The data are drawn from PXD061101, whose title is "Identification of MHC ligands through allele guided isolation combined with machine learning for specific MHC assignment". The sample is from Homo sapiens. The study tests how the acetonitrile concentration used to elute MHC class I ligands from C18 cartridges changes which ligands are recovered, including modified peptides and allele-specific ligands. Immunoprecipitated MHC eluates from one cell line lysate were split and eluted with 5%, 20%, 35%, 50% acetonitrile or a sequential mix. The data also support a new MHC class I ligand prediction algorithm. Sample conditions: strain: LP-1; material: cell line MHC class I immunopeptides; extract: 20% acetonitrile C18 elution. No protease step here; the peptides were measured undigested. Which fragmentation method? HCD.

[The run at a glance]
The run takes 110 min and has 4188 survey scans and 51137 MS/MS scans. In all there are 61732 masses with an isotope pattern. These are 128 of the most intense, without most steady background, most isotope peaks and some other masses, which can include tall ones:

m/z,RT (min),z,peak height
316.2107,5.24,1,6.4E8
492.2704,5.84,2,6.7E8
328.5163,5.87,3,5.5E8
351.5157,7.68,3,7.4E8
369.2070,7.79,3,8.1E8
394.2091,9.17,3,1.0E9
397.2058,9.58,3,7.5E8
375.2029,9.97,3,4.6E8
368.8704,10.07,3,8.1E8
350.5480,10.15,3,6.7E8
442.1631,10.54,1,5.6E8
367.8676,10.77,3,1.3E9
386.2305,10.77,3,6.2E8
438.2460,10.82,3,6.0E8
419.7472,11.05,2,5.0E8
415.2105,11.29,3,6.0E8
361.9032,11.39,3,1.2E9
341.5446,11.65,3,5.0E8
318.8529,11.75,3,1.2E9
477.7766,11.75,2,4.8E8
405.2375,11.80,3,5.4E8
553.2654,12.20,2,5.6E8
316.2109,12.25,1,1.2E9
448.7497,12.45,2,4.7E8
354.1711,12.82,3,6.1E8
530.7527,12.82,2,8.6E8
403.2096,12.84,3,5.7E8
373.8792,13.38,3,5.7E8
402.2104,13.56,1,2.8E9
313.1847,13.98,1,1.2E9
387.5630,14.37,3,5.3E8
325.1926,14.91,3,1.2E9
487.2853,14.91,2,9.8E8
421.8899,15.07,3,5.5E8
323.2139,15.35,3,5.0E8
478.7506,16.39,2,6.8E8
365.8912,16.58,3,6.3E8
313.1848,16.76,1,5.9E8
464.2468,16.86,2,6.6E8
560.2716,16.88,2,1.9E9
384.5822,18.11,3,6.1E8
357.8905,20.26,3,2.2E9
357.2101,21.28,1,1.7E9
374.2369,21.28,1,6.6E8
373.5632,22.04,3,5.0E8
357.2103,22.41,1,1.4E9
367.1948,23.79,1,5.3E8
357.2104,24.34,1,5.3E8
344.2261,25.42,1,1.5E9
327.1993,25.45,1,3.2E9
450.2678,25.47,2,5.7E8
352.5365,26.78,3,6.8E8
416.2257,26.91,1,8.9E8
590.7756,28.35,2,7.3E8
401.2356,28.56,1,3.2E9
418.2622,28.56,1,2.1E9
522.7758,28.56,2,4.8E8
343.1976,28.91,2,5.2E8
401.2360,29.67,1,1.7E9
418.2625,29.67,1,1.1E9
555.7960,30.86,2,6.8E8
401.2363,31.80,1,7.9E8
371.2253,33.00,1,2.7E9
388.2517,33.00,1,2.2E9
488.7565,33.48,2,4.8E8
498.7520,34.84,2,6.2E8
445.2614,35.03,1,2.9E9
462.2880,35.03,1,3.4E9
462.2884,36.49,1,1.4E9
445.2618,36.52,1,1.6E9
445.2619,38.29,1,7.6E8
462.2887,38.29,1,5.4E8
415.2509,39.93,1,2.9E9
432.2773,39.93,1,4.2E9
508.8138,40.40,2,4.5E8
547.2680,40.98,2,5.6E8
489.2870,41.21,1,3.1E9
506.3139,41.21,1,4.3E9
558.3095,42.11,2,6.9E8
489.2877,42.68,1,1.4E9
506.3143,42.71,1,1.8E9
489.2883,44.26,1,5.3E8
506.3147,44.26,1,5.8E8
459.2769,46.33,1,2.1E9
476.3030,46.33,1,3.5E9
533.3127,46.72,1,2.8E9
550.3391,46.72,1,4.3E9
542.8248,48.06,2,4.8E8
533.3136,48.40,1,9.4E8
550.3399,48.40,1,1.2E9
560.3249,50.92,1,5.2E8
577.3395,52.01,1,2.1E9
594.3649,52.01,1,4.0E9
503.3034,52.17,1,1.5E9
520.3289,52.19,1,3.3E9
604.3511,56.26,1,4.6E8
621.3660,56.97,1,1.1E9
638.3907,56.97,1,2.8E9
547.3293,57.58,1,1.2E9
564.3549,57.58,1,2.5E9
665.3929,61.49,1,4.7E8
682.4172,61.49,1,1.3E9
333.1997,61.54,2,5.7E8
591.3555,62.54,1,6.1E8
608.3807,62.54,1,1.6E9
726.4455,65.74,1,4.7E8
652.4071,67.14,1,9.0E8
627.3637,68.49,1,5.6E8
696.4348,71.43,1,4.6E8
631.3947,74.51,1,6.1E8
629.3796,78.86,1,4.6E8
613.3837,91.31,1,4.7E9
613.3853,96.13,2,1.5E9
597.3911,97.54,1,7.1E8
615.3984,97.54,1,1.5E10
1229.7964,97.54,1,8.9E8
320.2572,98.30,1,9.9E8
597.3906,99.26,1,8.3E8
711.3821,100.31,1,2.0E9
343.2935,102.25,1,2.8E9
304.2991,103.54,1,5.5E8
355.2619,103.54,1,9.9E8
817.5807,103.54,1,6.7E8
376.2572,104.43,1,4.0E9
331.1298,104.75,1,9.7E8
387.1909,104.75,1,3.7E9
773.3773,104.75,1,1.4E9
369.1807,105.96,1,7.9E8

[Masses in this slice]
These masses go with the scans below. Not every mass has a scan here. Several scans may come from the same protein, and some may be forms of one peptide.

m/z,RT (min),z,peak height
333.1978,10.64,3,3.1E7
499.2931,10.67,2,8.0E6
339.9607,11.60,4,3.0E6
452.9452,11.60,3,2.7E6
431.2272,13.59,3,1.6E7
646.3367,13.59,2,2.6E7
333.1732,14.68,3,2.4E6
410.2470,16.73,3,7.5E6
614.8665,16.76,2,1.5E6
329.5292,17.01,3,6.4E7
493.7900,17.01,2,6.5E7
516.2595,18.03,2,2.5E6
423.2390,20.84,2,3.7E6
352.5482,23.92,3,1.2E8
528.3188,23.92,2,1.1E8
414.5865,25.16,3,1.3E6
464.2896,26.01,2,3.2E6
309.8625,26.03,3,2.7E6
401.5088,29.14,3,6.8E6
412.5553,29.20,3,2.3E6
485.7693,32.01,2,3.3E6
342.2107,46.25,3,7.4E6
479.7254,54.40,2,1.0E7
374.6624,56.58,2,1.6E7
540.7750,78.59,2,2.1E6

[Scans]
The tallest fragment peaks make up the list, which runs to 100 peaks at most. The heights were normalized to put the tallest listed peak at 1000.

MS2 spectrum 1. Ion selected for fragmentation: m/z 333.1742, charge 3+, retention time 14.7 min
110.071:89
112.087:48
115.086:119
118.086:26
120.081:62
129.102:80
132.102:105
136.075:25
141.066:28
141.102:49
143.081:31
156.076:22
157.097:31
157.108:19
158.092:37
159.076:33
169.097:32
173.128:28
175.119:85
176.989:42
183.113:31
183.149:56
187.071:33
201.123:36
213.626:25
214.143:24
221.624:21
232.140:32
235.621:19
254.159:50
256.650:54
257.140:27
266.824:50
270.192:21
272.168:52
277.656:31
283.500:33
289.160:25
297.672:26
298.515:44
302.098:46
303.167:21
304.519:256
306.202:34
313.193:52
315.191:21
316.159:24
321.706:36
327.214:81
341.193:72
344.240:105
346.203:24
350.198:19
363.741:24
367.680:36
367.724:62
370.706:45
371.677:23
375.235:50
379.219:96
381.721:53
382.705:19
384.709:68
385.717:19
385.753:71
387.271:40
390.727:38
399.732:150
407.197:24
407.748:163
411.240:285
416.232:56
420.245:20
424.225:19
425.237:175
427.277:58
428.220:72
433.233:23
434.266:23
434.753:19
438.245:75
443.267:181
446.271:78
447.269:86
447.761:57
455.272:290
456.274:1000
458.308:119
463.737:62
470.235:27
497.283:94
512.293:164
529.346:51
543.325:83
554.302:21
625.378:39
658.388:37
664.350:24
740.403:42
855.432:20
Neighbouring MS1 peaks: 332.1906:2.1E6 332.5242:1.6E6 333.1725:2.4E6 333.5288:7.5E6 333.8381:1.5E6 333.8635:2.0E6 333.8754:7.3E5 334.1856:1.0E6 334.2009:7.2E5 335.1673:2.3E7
Peaks accounted for: 132.102 = y1 | 375.235 = y3 | 512.293 = y4 | 256.650 = y4++ | 625.378 = y5 | 313.193 = y5++ | 740.403 = y6 | 370.706 = y6++ | 855.432 = y7 | 428.220 = y7++ | 463.737 = y8++ | 143.081 = b2 | 201.123 = y2-H2O | 115.086 = a2 | 110.071 = immonium H | 112.087 = immonium R-NH3
Match: AADDIHRSL
Chance of being right: 0.90
Alternatives: nothing close

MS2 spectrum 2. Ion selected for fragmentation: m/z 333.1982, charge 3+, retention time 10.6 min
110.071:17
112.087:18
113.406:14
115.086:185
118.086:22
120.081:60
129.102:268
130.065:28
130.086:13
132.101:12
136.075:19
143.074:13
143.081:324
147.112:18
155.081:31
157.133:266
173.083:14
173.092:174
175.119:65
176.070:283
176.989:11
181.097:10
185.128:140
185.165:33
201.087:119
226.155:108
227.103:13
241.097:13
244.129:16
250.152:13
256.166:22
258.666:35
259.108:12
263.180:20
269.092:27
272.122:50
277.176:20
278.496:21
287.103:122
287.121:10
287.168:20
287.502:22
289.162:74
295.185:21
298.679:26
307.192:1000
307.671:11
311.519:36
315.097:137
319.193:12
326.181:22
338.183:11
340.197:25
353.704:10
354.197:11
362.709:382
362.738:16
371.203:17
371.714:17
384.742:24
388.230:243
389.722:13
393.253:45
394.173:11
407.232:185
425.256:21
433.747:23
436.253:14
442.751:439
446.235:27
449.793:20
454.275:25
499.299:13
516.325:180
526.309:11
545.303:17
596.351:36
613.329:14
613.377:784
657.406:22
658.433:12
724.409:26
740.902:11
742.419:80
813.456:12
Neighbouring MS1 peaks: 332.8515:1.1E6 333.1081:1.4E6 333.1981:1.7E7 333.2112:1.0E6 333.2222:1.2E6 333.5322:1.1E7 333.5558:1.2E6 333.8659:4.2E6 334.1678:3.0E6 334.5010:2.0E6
Peaks accounted for: 175.119 = y1 | 289.162 = y2 | 388.230 = y3 | 516.325 = y4 | 258.666 = y4++ | 613.377 = y5 | 307.192 = y5++ | 742.419 = y6 | 371.714 = y6++ | 813.456 = y7 | 407.232 = y7++ | 442.751 = y8++ | 185.128 = b2 | 256.166 = b3 | 371.203 = y3-NH3 | 499.299 = y4-NH3 | 250.152 = y4-NH3++ | 596.351 = y5-NH3 | 298.679 = y5-NH3++ | 724.409 = y6-H2O | 362.709 = y6-H2O++ | 433.747 = y8-H2O++ | 157.133 = a2 | 115.086 = internal AA-CO | 143.081 = internal AA | 173.092 = internal AE-CO | 201.087 = internal AE | 226.155 = internal PK | 227.103 = internal EP | 272.122 = internal AAE | 112.087 = immonium R-NH3
Match: LAAEPKVNR
Chance of being right: 0.99
Alternatives: nothing close

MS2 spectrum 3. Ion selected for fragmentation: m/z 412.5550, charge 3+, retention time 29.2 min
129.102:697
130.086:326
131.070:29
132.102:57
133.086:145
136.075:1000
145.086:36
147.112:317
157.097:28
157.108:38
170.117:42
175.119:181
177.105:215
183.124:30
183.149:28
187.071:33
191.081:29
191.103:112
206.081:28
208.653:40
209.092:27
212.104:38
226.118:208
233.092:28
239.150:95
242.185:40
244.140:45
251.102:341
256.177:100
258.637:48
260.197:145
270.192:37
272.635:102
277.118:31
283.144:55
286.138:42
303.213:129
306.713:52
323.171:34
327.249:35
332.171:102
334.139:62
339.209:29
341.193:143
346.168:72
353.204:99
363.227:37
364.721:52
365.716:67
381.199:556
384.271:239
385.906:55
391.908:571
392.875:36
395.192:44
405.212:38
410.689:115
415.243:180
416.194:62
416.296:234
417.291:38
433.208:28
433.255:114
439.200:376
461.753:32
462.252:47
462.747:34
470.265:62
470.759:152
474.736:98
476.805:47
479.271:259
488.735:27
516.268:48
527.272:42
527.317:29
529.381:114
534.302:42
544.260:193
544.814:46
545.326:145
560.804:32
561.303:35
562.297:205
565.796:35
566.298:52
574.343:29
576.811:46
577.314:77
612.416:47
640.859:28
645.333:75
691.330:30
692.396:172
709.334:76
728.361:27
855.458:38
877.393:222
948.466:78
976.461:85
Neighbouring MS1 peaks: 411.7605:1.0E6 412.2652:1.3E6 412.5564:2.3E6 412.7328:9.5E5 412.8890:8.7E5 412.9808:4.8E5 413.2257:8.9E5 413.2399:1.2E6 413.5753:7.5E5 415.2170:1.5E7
Peaks accounted for: 147.112 = y1 | 260.197 = y2 | 545.326 = y5 | 692.396 = y6 | 855.458 = y7 | 244.140 = b2 | 381.199 = b3 | 191.103 = b3++ | 544.260 = b4 | 272.635 = b4++ | 691.330 = b5 | 346.168 = b5++ | 410.689 = b6++ | 877.393 = b7 | 439.200 = b7++ | 976.461 = b8 | 488.735 = b8++ | 129.102 = y1-H2O | 130.086 = y1-NH3 | 242.185 = y2-H2O | 527.317 = y5-H2O | 353.204 = a3 | 516.268 = a4 | 948.466 = a8 | 286.138 = internal EGV | 334.139 = internal FEG | 433.208 = internal FEGV | 136.075 = immonium Y
Match: RSHYFEGVLK
Chance of being right: 0.99
Alternatives: nothing close
Probably co-isolated: RLYEM[Oxidation]ILKR, 3+, precursor 413.24. Ions: 175.119 = y1 | 270.192 = b2 | 303.213 = y2 | 416.296 = y3 | 433.255 = b3 | 529.381 = y4 | 562.297 = b4 | 709.334 = b5

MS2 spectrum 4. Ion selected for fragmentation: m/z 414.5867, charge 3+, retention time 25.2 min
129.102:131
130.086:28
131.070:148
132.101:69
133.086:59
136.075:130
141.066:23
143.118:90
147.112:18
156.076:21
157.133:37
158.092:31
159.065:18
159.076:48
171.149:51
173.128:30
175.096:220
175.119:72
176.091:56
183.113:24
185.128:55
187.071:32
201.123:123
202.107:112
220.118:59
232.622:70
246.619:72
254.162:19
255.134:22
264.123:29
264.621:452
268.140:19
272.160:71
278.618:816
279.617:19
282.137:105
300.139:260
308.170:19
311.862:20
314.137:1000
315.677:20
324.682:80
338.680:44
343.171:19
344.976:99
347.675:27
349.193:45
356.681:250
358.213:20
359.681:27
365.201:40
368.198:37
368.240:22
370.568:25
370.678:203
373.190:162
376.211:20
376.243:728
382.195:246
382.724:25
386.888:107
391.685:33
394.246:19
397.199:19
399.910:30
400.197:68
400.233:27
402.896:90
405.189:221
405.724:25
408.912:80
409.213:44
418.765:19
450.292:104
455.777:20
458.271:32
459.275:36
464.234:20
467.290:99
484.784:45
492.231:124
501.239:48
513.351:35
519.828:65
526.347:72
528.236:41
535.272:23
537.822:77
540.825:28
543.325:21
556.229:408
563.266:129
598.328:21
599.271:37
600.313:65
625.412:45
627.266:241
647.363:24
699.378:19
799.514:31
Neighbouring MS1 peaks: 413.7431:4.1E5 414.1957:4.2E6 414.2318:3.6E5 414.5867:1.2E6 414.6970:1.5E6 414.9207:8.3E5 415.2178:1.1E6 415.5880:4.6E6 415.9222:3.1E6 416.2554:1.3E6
Peaks accounted for: 175.119 = y1 | 450.292 = y8++ | 376.243 = y10+++ | 187.071 = b2 | 343.171 = b3 | 400.197 = b4 | 501.239 = b5 | 600.313 = b6 | 699.378 = b7 | 484.784 = b9++ | 158.092 = y1-NH3 | 526.347 = y4-NH3 | 625.412 = y5-NH3 | 519.828 = y9-NH3++ | 159.076 = a2 | 408.912 = precursor-NH3+++
Match: DARGTVVLRVR
Chance of being right: 0.90
Alternatives: nothing close

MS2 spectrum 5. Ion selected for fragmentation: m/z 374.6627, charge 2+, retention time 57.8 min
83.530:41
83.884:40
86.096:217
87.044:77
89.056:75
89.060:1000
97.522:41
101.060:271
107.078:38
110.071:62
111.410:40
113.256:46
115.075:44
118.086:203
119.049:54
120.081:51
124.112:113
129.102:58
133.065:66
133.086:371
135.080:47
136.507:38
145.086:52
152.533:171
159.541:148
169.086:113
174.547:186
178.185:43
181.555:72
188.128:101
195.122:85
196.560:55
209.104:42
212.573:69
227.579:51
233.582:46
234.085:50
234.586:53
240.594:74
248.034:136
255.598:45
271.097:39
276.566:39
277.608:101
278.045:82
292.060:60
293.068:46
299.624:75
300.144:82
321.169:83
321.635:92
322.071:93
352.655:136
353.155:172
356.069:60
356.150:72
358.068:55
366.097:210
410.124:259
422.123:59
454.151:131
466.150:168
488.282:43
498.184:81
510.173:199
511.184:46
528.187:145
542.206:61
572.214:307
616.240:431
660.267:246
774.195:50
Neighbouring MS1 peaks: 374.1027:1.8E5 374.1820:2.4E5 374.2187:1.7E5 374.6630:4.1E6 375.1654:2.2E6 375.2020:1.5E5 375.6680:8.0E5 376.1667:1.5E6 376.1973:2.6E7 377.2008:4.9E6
Peaks accounted for: nothing assigned
Match: not identified

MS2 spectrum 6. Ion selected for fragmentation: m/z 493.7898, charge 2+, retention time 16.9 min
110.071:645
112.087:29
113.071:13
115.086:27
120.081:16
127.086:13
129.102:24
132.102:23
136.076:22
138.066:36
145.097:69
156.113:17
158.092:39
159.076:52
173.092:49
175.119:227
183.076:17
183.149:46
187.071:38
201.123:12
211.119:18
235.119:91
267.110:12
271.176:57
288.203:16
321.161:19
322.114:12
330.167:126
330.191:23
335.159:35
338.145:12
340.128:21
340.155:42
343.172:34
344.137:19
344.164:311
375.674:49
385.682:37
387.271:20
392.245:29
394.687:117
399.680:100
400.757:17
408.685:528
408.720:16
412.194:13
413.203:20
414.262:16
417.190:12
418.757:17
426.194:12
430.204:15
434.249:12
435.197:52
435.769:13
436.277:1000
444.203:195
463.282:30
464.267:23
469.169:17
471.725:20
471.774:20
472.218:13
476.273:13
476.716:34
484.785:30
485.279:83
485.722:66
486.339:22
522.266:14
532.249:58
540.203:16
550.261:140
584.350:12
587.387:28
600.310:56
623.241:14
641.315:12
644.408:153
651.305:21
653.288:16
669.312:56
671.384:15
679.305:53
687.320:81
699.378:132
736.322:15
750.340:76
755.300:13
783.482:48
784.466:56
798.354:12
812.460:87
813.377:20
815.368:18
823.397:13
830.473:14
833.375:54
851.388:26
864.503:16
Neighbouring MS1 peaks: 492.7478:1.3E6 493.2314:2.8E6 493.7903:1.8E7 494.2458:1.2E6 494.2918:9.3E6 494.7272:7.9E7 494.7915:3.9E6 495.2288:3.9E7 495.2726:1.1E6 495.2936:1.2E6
Relative to scan 4, this peptide measures about 255.17 Da lighter. The peaks in common include that scan's b2, b3, b6, b7 and y1.
Peaks accounted for: 175.119 = y1 | 288.203 = y2 | 387.271 = y3 | 486.339 = y4 | 587.387 = y5 | 644.408 = y6 | 400.757 = y7++ | 436.277 = y8++ | 187.071 = b2 | 343.172 = b3 | 600.310 = b6 | 699.378 = b7 | 812.460 = b8 | 158.092 = y1-NH3 | 271.176 = y2-NH3 | 783.482 = y7-NH3 | 392.245 = y7-NH3++ | 159.076 = a2 | 671.384 = a7 | 784.466 = a8 | 484.785 = precursor-H2O++ | 485.279 = precursor-NH3++ | 112.087 = immonium R-NH3
Match: DARGTVVLR
Chance of being right: 0.99
Alternatives: nothing close

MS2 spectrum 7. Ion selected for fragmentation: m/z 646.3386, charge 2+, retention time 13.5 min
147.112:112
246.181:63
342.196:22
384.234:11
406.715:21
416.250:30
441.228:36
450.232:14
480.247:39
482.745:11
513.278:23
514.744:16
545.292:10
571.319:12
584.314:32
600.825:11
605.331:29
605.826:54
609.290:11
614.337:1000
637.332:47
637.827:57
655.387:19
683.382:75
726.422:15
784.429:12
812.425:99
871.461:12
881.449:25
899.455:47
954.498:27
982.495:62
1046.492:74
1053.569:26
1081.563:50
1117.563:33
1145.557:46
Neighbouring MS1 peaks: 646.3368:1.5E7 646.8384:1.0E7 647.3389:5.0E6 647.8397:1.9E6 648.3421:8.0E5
Peaks accounted for: 147.112 = y1 | 246.181 = y2 | 480.247 = y4 | 609.290 = y5 | 384.234 = b3 | 513.278 = b4 | 584.314 = b5 | 683.382 = b6 | 342.196 = b6++ | 812.425 = b7 | 406.715 = b7++ | 899.455 = b8 | 450.232 = b8++ | 1046.492 = b9 | 1145.557 = b10 | 416.250 = y4-CH4SO | 545.292 = y5-CH4SO | 1117.563 = y10-H2O | 881.449 = b8-H2O | 441.228 = b8-H2O++ | 982.495 = b9-CH4SO | 514.744 = b9-H2O++ | 1081.563 = b10-CH4SO | 655.387 = a6 | 784.429 = a7 | 871.461 = a8 | 614.337 = precursor-CH4SO++ | 637.332 = precursor-H2O++ | 637.827 = precursor-NH3++
Match: RVQEAVESM[Oxidation]VK
Chance of being right: 0.99
Alternatives: nothing close

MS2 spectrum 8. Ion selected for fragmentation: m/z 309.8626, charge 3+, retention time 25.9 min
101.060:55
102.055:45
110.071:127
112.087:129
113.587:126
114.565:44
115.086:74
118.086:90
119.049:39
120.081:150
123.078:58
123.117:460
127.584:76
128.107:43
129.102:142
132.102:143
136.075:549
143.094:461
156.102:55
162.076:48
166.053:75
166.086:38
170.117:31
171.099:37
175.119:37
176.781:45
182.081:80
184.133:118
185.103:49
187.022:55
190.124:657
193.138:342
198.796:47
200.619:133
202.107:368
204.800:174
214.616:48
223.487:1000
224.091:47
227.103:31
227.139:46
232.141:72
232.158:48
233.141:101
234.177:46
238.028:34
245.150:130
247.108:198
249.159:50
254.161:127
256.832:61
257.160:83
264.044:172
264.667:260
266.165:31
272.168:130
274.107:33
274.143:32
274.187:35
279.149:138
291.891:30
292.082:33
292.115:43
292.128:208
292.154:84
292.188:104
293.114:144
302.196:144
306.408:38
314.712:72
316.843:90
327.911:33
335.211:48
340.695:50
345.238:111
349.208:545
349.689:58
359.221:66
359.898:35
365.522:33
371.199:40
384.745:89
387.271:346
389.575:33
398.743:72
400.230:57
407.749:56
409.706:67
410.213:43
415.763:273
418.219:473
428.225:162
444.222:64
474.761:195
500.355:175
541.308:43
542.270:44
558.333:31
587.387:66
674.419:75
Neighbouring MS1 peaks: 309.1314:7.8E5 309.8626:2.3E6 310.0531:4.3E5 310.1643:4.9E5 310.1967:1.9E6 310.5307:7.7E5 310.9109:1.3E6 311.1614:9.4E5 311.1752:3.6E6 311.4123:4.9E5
Peaks accounted for: 132.102 = y1 | 387.271 = y3 | 500.355 = y4 | 587.387 = y5 | 674.419 = y6 | 415.763 = y7++ | 254.161 = b2 | 127.584 = b2++ | 171.099 = b3++ | 428.225 = b4 | 214.616 = b4++ | 541.308 = b5 | 349.208 = b6++ | 398.743 = b7++ | 410.213 = b4-H2O | 340.695 = b6-NH3++ | 400.230 = a4 | 112.087 = immonium R-NH3
Match: PRSSLRVL
Chance of being right: 0.99
Alternatives: nothing close

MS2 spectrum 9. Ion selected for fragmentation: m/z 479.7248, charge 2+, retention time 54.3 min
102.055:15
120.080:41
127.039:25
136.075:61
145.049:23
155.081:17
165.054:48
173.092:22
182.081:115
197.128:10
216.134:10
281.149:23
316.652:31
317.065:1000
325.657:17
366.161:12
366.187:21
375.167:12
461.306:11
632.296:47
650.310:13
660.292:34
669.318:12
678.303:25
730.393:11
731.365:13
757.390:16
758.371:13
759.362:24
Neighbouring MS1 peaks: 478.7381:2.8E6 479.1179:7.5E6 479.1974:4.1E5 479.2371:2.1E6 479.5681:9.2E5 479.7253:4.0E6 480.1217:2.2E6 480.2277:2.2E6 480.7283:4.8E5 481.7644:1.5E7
Peaks accounted for: nothing assigned
Match: not identified

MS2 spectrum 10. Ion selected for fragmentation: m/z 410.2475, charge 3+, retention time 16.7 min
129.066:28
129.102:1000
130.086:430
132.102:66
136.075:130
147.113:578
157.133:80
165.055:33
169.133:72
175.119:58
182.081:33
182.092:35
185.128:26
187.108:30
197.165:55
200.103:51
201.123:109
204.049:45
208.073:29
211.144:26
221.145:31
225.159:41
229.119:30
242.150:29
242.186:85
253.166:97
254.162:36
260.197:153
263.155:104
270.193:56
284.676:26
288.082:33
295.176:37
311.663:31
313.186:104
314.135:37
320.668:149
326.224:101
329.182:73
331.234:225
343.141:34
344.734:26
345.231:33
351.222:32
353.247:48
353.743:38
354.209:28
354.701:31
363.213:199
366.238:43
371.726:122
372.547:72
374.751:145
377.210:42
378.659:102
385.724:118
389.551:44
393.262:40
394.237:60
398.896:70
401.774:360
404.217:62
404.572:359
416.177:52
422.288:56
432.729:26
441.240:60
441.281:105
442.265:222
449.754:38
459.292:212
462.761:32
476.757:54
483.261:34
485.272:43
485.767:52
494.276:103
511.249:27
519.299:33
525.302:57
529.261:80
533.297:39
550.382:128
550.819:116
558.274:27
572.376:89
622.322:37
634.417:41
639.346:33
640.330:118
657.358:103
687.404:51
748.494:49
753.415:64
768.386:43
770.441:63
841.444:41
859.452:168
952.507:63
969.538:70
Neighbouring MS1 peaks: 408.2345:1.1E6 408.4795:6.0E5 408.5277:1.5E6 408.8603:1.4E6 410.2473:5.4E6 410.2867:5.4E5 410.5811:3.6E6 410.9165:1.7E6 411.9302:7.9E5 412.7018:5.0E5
Peaks accounted for: 147.113 = y1 | 260.197 = y2 | 331.234 = y3 | 459.292 = y4 | 572.376 = y5 | 687.404 = y6 | 859.452 = y8 | 494.276 = y9++ | 550.819 = y10++ | 242.186 = b2 | 657.358 = b6 | 329.182 = b6++ | 770.441 = b7 | 385.724 = b7++ | 449.754 = b8++ | 969.538 = b9 | 485.272 = b9++ | 129.102 = y1-H2O | 130.086 = y1-NH3 | 441.281 = y4-H2O | 442.265 = y4-NH3 | 841.444 = y8-H2O | 485.767 = y9-NH3++ | 225.159 = b2-NH3 | 525.302 = b5-NH3 | 263.155 = b5-NH3++ | 639.346 = b6-H2O | 640.330 = b6-NH3 | 320.668 = b6-NH3++ | 753.415 = b7-NH3 | 377.210 = b7-NH3++ | 441.240 = b8-NH3++ | 952.507 = b9-NH3 | 476.757 = b9-NH3++ | 533.297 = b10-NH3++ | 404.572 = precursor-NH3+++ | 157.133 = internal AI-CO | 185.128 = internal AI | 200.103 = internal QA | 201.123 = internal DL-CO | 229.119 = internal DL | 242.150 = internal LQ | 288.082 = internal GDD | 313.186 = internal LQA | 416.177 = internal KGDD
Match: KLKGDDLQAIK
Chance of being right: 0.99
Alternatives: nothing close

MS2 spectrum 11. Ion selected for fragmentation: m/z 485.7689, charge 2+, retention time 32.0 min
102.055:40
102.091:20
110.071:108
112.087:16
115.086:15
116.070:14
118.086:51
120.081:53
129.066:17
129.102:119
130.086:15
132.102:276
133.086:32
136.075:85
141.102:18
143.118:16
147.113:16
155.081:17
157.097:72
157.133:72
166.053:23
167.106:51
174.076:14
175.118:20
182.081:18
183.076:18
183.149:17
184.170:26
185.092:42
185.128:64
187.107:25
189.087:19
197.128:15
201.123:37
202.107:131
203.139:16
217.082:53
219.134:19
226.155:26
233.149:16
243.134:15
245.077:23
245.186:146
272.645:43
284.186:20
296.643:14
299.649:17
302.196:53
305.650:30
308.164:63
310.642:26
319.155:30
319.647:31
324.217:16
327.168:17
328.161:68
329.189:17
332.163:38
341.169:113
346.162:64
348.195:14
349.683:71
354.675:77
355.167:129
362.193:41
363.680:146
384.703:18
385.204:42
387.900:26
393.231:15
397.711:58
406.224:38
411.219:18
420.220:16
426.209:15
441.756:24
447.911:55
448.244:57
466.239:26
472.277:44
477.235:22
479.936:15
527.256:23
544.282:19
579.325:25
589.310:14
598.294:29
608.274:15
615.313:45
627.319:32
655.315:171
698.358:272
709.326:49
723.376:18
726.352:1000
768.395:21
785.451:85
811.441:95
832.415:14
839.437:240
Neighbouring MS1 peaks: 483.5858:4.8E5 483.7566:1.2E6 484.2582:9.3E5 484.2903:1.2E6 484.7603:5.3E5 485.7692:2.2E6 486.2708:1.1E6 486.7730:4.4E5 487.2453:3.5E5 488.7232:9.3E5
Peaks accounted for: 132.102 = y1 | 245.186 = y2 | 155.081 = b2 | 426.209 = b4 | 527.256 = b5 | 655.315 = b6 | 328.161 = b6++ | 726.352 = b7 | 363.680 = b7++ | 839.437 = b8 | 420.220 = b8++ | 319.155 = b6-H2O++ | 319.647 = b6-NH3++ | 709.326 = b7-NH3 | 354.675 = b7-H2O++ | 355.167 = b7-NH3++ | 411.219 = b8-H2O++ | 627.319 = a6 | 698.358 = a7 | 811.441 = a8 | 157.133 = internal AL-CO | 185.128 = internal AL | 189.087 = internal DT-CO | 217.082 = internal DT | 598.294 = internal PRDTQ | 112.087 = immonium R-NH3
Match: GPRDTQALL
Chance of being right: 0.90
Alternatives: nothing close

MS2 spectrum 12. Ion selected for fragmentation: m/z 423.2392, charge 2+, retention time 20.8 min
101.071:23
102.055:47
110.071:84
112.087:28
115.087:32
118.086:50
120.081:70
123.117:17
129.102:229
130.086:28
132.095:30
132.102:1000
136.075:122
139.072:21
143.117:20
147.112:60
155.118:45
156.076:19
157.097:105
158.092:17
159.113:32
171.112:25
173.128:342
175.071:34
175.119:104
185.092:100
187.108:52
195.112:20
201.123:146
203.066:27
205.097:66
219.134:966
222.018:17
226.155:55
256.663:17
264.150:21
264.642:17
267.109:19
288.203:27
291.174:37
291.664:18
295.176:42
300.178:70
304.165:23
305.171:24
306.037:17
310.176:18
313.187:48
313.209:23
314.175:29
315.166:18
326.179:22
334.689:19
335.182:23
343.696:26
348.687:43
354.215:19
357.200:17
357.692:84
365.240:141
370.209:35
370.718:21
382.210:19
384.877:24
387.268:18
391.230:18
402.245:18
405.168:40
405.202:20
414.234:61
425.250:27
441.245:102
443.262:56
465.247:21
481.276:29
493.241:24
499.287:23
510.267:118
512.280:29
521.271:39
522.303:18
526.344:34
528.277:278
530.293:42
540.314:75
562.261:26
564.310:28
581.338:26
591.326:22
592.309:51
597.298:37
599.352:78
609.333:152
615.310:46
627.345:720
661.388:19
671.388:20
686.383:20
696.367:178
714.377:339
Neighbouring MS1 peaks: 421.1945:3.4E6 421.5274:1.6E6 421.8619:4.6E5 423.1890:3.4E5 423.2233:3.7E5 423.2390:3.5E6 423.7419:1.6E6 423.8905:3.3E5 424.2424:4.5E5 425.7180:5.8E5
Peaks accounted for: 132.102 = y1 | 219.134 = y2 | 661.388 = y7 | 185.092 = b2 | 313.187 = b3 | 370.209 = b4 | 441.245 = b5 | 528.277 = b6 | 264.642 = b6++ | 627.345 = b7 | 314.175 = b7++ | 714.377 = b8 | 357.692 = b8++ | 201.123 = y2-H2O | 370.718 = y8-H2O++ | 295.176 = b3-H2O | 510.267 = b6-H2O | 609.333 = b7-H2O | 305.171 = b7-H2O++ | 696.367 = b8-H2O | 348.687 = b8-H2O++ | 157.097 = a2 | 599.352 = a7 | 686.383 = a8 | 414.234 = precursor-H2O++ | 159.113 = internal SV-CO | 187.108 = internal SV | 226.155 = internal PK | 315.166 = internal GASV | 354.215 = internal PKGA | 540.314 = internal PKGASV
Match: SPKGASVSI
Chance of being right: 0.95
Alternatives: nothing close

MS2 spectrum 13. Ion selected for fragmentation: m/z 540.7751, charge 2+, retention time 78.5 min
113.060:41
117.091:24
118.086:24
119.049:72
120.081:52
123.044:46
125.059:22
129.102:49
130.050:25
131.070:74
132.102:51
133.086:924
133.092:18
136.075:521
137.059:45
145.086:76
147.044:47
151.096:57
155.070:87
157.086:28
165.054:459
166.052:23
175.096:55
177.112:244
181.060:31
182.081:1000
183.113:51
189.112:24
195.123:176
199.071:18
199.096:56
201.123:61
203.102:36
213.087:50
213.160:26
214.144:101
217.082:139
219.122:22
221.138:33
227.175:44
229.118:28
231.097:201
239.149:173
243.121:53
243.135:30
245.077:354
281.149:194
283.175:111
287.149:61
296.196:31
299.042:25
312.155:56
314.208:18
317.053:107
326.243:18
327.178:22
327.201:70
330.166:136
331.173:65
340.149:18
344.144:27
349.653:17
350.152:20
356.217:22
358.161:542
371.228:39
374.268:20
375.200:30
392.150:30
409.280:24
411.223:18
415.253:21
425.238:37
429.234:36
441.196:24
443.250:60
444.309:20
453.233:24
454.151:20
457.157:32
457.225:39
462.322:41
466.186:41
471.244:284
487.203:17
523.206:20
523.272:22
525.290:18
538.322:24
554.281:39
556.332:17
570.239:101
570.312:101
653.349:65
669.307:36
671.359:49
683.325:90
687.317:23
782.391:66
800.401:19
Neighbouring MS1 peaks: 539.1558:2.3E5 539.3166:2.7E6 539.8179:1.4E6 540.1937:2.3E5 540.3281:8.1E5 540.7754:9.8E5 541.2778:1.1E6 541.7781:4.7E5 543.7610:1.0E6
Peaks accounted for: 182.081 = y1 | 281.149 = y2 | 245.077 = b2 | 358.161 = b3 | 471.244 = b4 | 570.312 = b5 | 671.359 = b6 | 800.401 = b7 | 340.149 = b3-H2O | 453.233 = b4-H2O | 653.349 = b6-H2O | 782.391 = b7-H2O | 217.082 = a2 | 330.166 = a3 | 443.250 = a4 | 296.196 = internal LVT-H2O | 314.208 = internal LVT | 326.243 = internal LLV | 356.217 = internal ELL | 429.234 = internal VTEV | 136.075 = immonium Y
Match: DELLVTEVY
Chance of being right: 0.99
Alternatives: nothing close

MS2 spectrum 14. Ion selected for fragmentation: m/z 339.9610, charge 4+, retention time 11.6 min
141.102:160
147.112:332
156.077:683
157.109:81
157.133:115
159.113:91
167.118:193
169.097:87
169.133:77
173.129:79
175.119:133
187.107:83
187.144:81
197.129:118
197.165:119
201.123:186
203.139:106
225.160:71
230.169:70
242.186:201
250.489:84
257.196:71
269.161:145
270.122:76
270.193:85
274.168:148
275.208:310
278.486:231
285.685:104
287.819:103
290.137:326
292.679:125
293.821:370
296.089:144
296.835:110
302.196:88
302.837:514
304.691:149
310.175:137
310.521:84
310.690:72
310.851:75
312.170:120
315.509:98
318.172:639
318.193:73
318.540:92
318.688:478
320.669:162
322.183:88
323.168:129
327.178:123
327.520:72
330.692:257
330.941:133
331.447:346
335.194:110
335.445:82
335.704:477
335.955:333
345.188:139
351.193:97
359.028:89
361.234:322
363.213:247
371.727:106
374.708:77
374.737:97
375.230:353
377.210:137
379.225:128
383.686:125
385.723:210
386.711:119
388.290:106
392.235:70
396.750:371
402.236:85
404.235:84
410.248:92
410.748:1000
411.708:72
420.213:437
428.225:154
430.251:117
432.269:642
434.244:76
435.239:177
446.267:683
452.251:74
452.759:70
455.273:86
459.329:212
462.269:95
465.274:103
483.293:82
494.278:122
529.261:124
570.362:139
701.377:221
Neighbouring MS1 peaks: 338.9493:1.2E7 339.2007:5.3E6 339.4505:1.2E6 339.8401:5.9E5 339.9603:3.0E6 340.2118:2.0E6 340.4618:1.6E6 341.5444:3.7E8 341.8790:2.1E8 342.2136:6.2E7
Relative to scan 10, this peptide measures about 128.09 Da heavier. The peaks in common include scan 10's b2, b7++ and y1. Shifted by that mass: that scan's y2 to 388.290 (y3 here), y3 to 459.329 (y4 here).
Peaks accounted for: 147.112 = y1 | 275.208 = y2 | 388.290 = y3 | 459.329 = y4 | 230.169 = y4++ | 310.851 = y8+++ | 494.278 = y9++ | 410.248 = y11+++ | 242.186 = b2 | 385.723 = b7++ | 257.196 = y2-H2O | 570.362 = y5-NH3 | 285.685 = y5-NH3++ | 225.160 = b2-NH3 | 320.669 = b6-NH3++ | 377.210 = b7-NH3++ | 335.704 = precursor-NH3++++ | 335.955 = precursor-NH3++++ isotope
Match: KLKGDDLQAIKK
Chance of being right: 0.99
Alternatives: nothing close

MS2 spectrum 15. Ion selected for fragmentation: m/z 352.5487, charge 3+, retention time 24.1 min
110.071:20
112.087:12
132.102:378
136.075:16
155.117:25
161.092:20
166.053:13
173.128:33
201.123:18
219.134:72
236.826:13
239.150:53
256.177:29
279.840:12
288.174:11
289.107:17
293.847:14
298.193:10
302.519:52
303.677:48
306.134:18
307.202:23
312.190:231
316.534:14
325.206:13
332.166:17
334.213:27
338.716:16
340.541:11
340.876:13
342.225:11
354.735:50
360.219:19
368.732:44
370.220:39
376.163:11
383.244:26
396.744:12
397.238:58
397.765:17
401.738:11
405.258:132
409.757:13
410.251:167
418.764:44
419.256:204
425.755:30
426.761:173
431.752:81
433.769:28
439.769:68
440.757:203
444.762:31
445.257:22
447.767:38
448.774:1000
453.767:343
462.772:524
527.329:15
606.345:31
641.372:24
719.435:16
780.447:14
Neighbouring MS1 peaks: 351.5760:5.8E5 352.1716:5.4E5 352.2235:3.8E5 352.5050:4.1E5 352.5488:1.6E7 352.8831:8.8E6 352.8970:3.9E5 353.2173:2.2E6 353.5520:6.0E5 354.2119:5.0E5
Peaks accounted for: 132.102 = y1 | 219.134 = y2 | 256.177 = b2 | 370.220 = b3 | 312.190 = b5++ | 368.732 = b6++ | 419.256 = b7++ | 462.772 = b8++ | 201.123 = y2-H2O | 239.150 = b2-NH3 | 606.345 = b5-NH3 | 303.677 = b5-NH3++ | 719.435 = b6-NH3 | 360.219 = b6-NH3++ | 410.251 = b7-H2O++ | 453.767 = b8-H2O++ | 342.225 = a3 | 112.087 = immonium R-NH3
Match: VRNPRITSL
Chance of being right: 0.99
Alternatives: nothing close

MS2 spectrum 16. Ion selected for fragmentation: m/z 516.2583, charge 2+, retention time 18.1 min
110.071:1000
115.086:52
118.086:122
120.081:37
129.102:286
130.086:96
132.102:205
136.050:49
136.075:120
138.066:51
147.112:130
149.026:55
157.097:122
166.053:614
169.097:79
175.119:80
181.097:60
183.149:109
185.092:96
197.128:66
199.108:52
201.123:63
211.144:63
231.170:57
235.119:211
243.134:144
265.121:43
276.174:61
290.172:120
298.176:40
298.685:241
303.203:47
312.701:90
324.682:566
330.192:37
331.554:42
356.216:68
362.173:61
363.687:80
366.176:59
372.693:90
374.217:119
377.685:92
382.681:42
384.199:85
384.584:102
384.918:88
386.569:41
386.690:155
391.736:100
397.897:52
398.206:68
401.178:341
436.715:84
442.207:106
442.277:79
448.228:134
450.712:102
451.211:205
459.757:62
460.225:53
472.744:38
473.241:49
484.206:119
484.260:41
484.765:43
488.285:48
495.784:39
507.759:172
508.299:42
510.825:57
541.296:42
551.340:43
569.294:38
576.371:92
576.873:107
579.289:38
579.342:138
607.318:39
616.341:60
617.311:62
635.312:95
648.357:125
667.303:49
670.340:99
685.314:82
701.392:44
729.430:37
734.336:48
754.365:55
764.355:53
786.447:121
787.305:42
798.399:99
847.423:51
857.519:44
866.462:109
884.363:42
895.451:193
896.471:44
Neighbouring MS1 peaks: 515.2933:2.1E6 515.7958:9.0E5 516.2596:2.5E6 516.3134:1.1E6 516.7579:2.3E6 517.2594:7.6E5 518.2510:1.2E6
Peaks accounted for: nothing assigned
Match: unidentified
Part of the spectrum fits: HPLEGTHEL, 2+, precursor 516.76. Ions: 132.102 = y1 | 235.119 = b2 | 398.206 = y3 | 635.312 = b6 | 685.314 = y6 | 798.399 = y7 | 895.451 = y8

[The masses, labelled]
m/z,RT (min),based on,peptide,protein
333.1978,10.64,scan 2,LAAEPKVNR,HNRNPC (or a close relative)
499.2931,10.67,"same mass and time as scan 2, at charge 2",LAAEPKVNR,HNRNPC (or a close relative)
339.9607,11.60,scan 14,KLKGDDLQAIKK,HNRNPC
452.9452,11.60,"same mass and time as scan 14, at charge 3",KLKGDDLQAIKK,HNRNPC
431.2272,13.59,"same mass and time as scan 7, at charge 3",RVQEAVESM[Oxidation]VK,FAM136A
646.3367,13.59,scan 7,RVQEAVESM[Oxidation]VK,FAM136A
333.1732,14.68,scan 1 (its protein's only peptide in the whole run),AADDIHRSL,SRA1 (rests on one peptide)
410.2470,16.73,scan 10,KLKGDDLQAIK,HNRNPC (or a close relative)
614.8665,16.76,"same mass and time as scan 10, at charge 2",KLKGDDLQAIK,HNRNPC (or a close relative)
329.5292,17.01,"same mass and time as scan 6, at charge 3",DARGTVVLR,ITGB7
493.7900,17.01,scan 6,DARGTVVLR,ITGB7
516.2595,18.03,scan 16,unlabelled,-
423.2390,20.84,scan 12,SPKGASVSI,SLC26A6
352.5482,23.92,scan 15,VRNPRITSL,CEP192
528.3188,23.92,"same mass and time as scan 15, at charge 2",VRNPRITSL,CEP192
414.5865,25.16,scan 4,DARGTVVLRVR,ITGB7
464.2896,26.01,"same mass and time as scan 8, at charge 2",PRSSLRVL,SF3B3
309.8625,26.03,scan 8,PRSSLRVL,SF3B3
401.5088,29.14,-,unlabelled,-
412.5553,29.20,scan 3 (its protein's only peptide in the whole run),RSHYFEGVLK,PRKAG1 (rests on one peptide)
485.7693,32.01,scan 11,GPRDTQALL,SLC26A6
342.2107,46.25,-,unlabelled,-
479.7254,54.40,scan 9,unlabelled,-
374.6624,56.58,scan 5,unlabelled,-
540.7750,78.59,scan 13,DELLVTEVY,CEP192

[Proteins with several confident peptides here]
- Scans 2, 10 and 14: 3 peptides of Heterogeneous nuclear ribonucleoproteins C1/C2 (HNRNPC, P07910). These scans cover residues 84-92 and 187-198 of its 306 residues. 2 of the peptides could also come from a close relative.
- Scans 4 and 6: 2 peptides of Integrin beta-7 (ITGB7, P26010). These scans cover residues 705-715 of its 798 residues.
- Scans 11 and 12: 2 peptides of Solute carrier family 26 member 6 (SLC26A6, Q9BXS9). These scans cover residues 8-16 and 603-611 of its 759 residues.
- Scans 13 and 15: 2 peptides of Centrosomal protein of 192 kDa (CEP192, Q8TEP8). These scans cover residues 910-918 and 2028-2036 of its 2537 residues.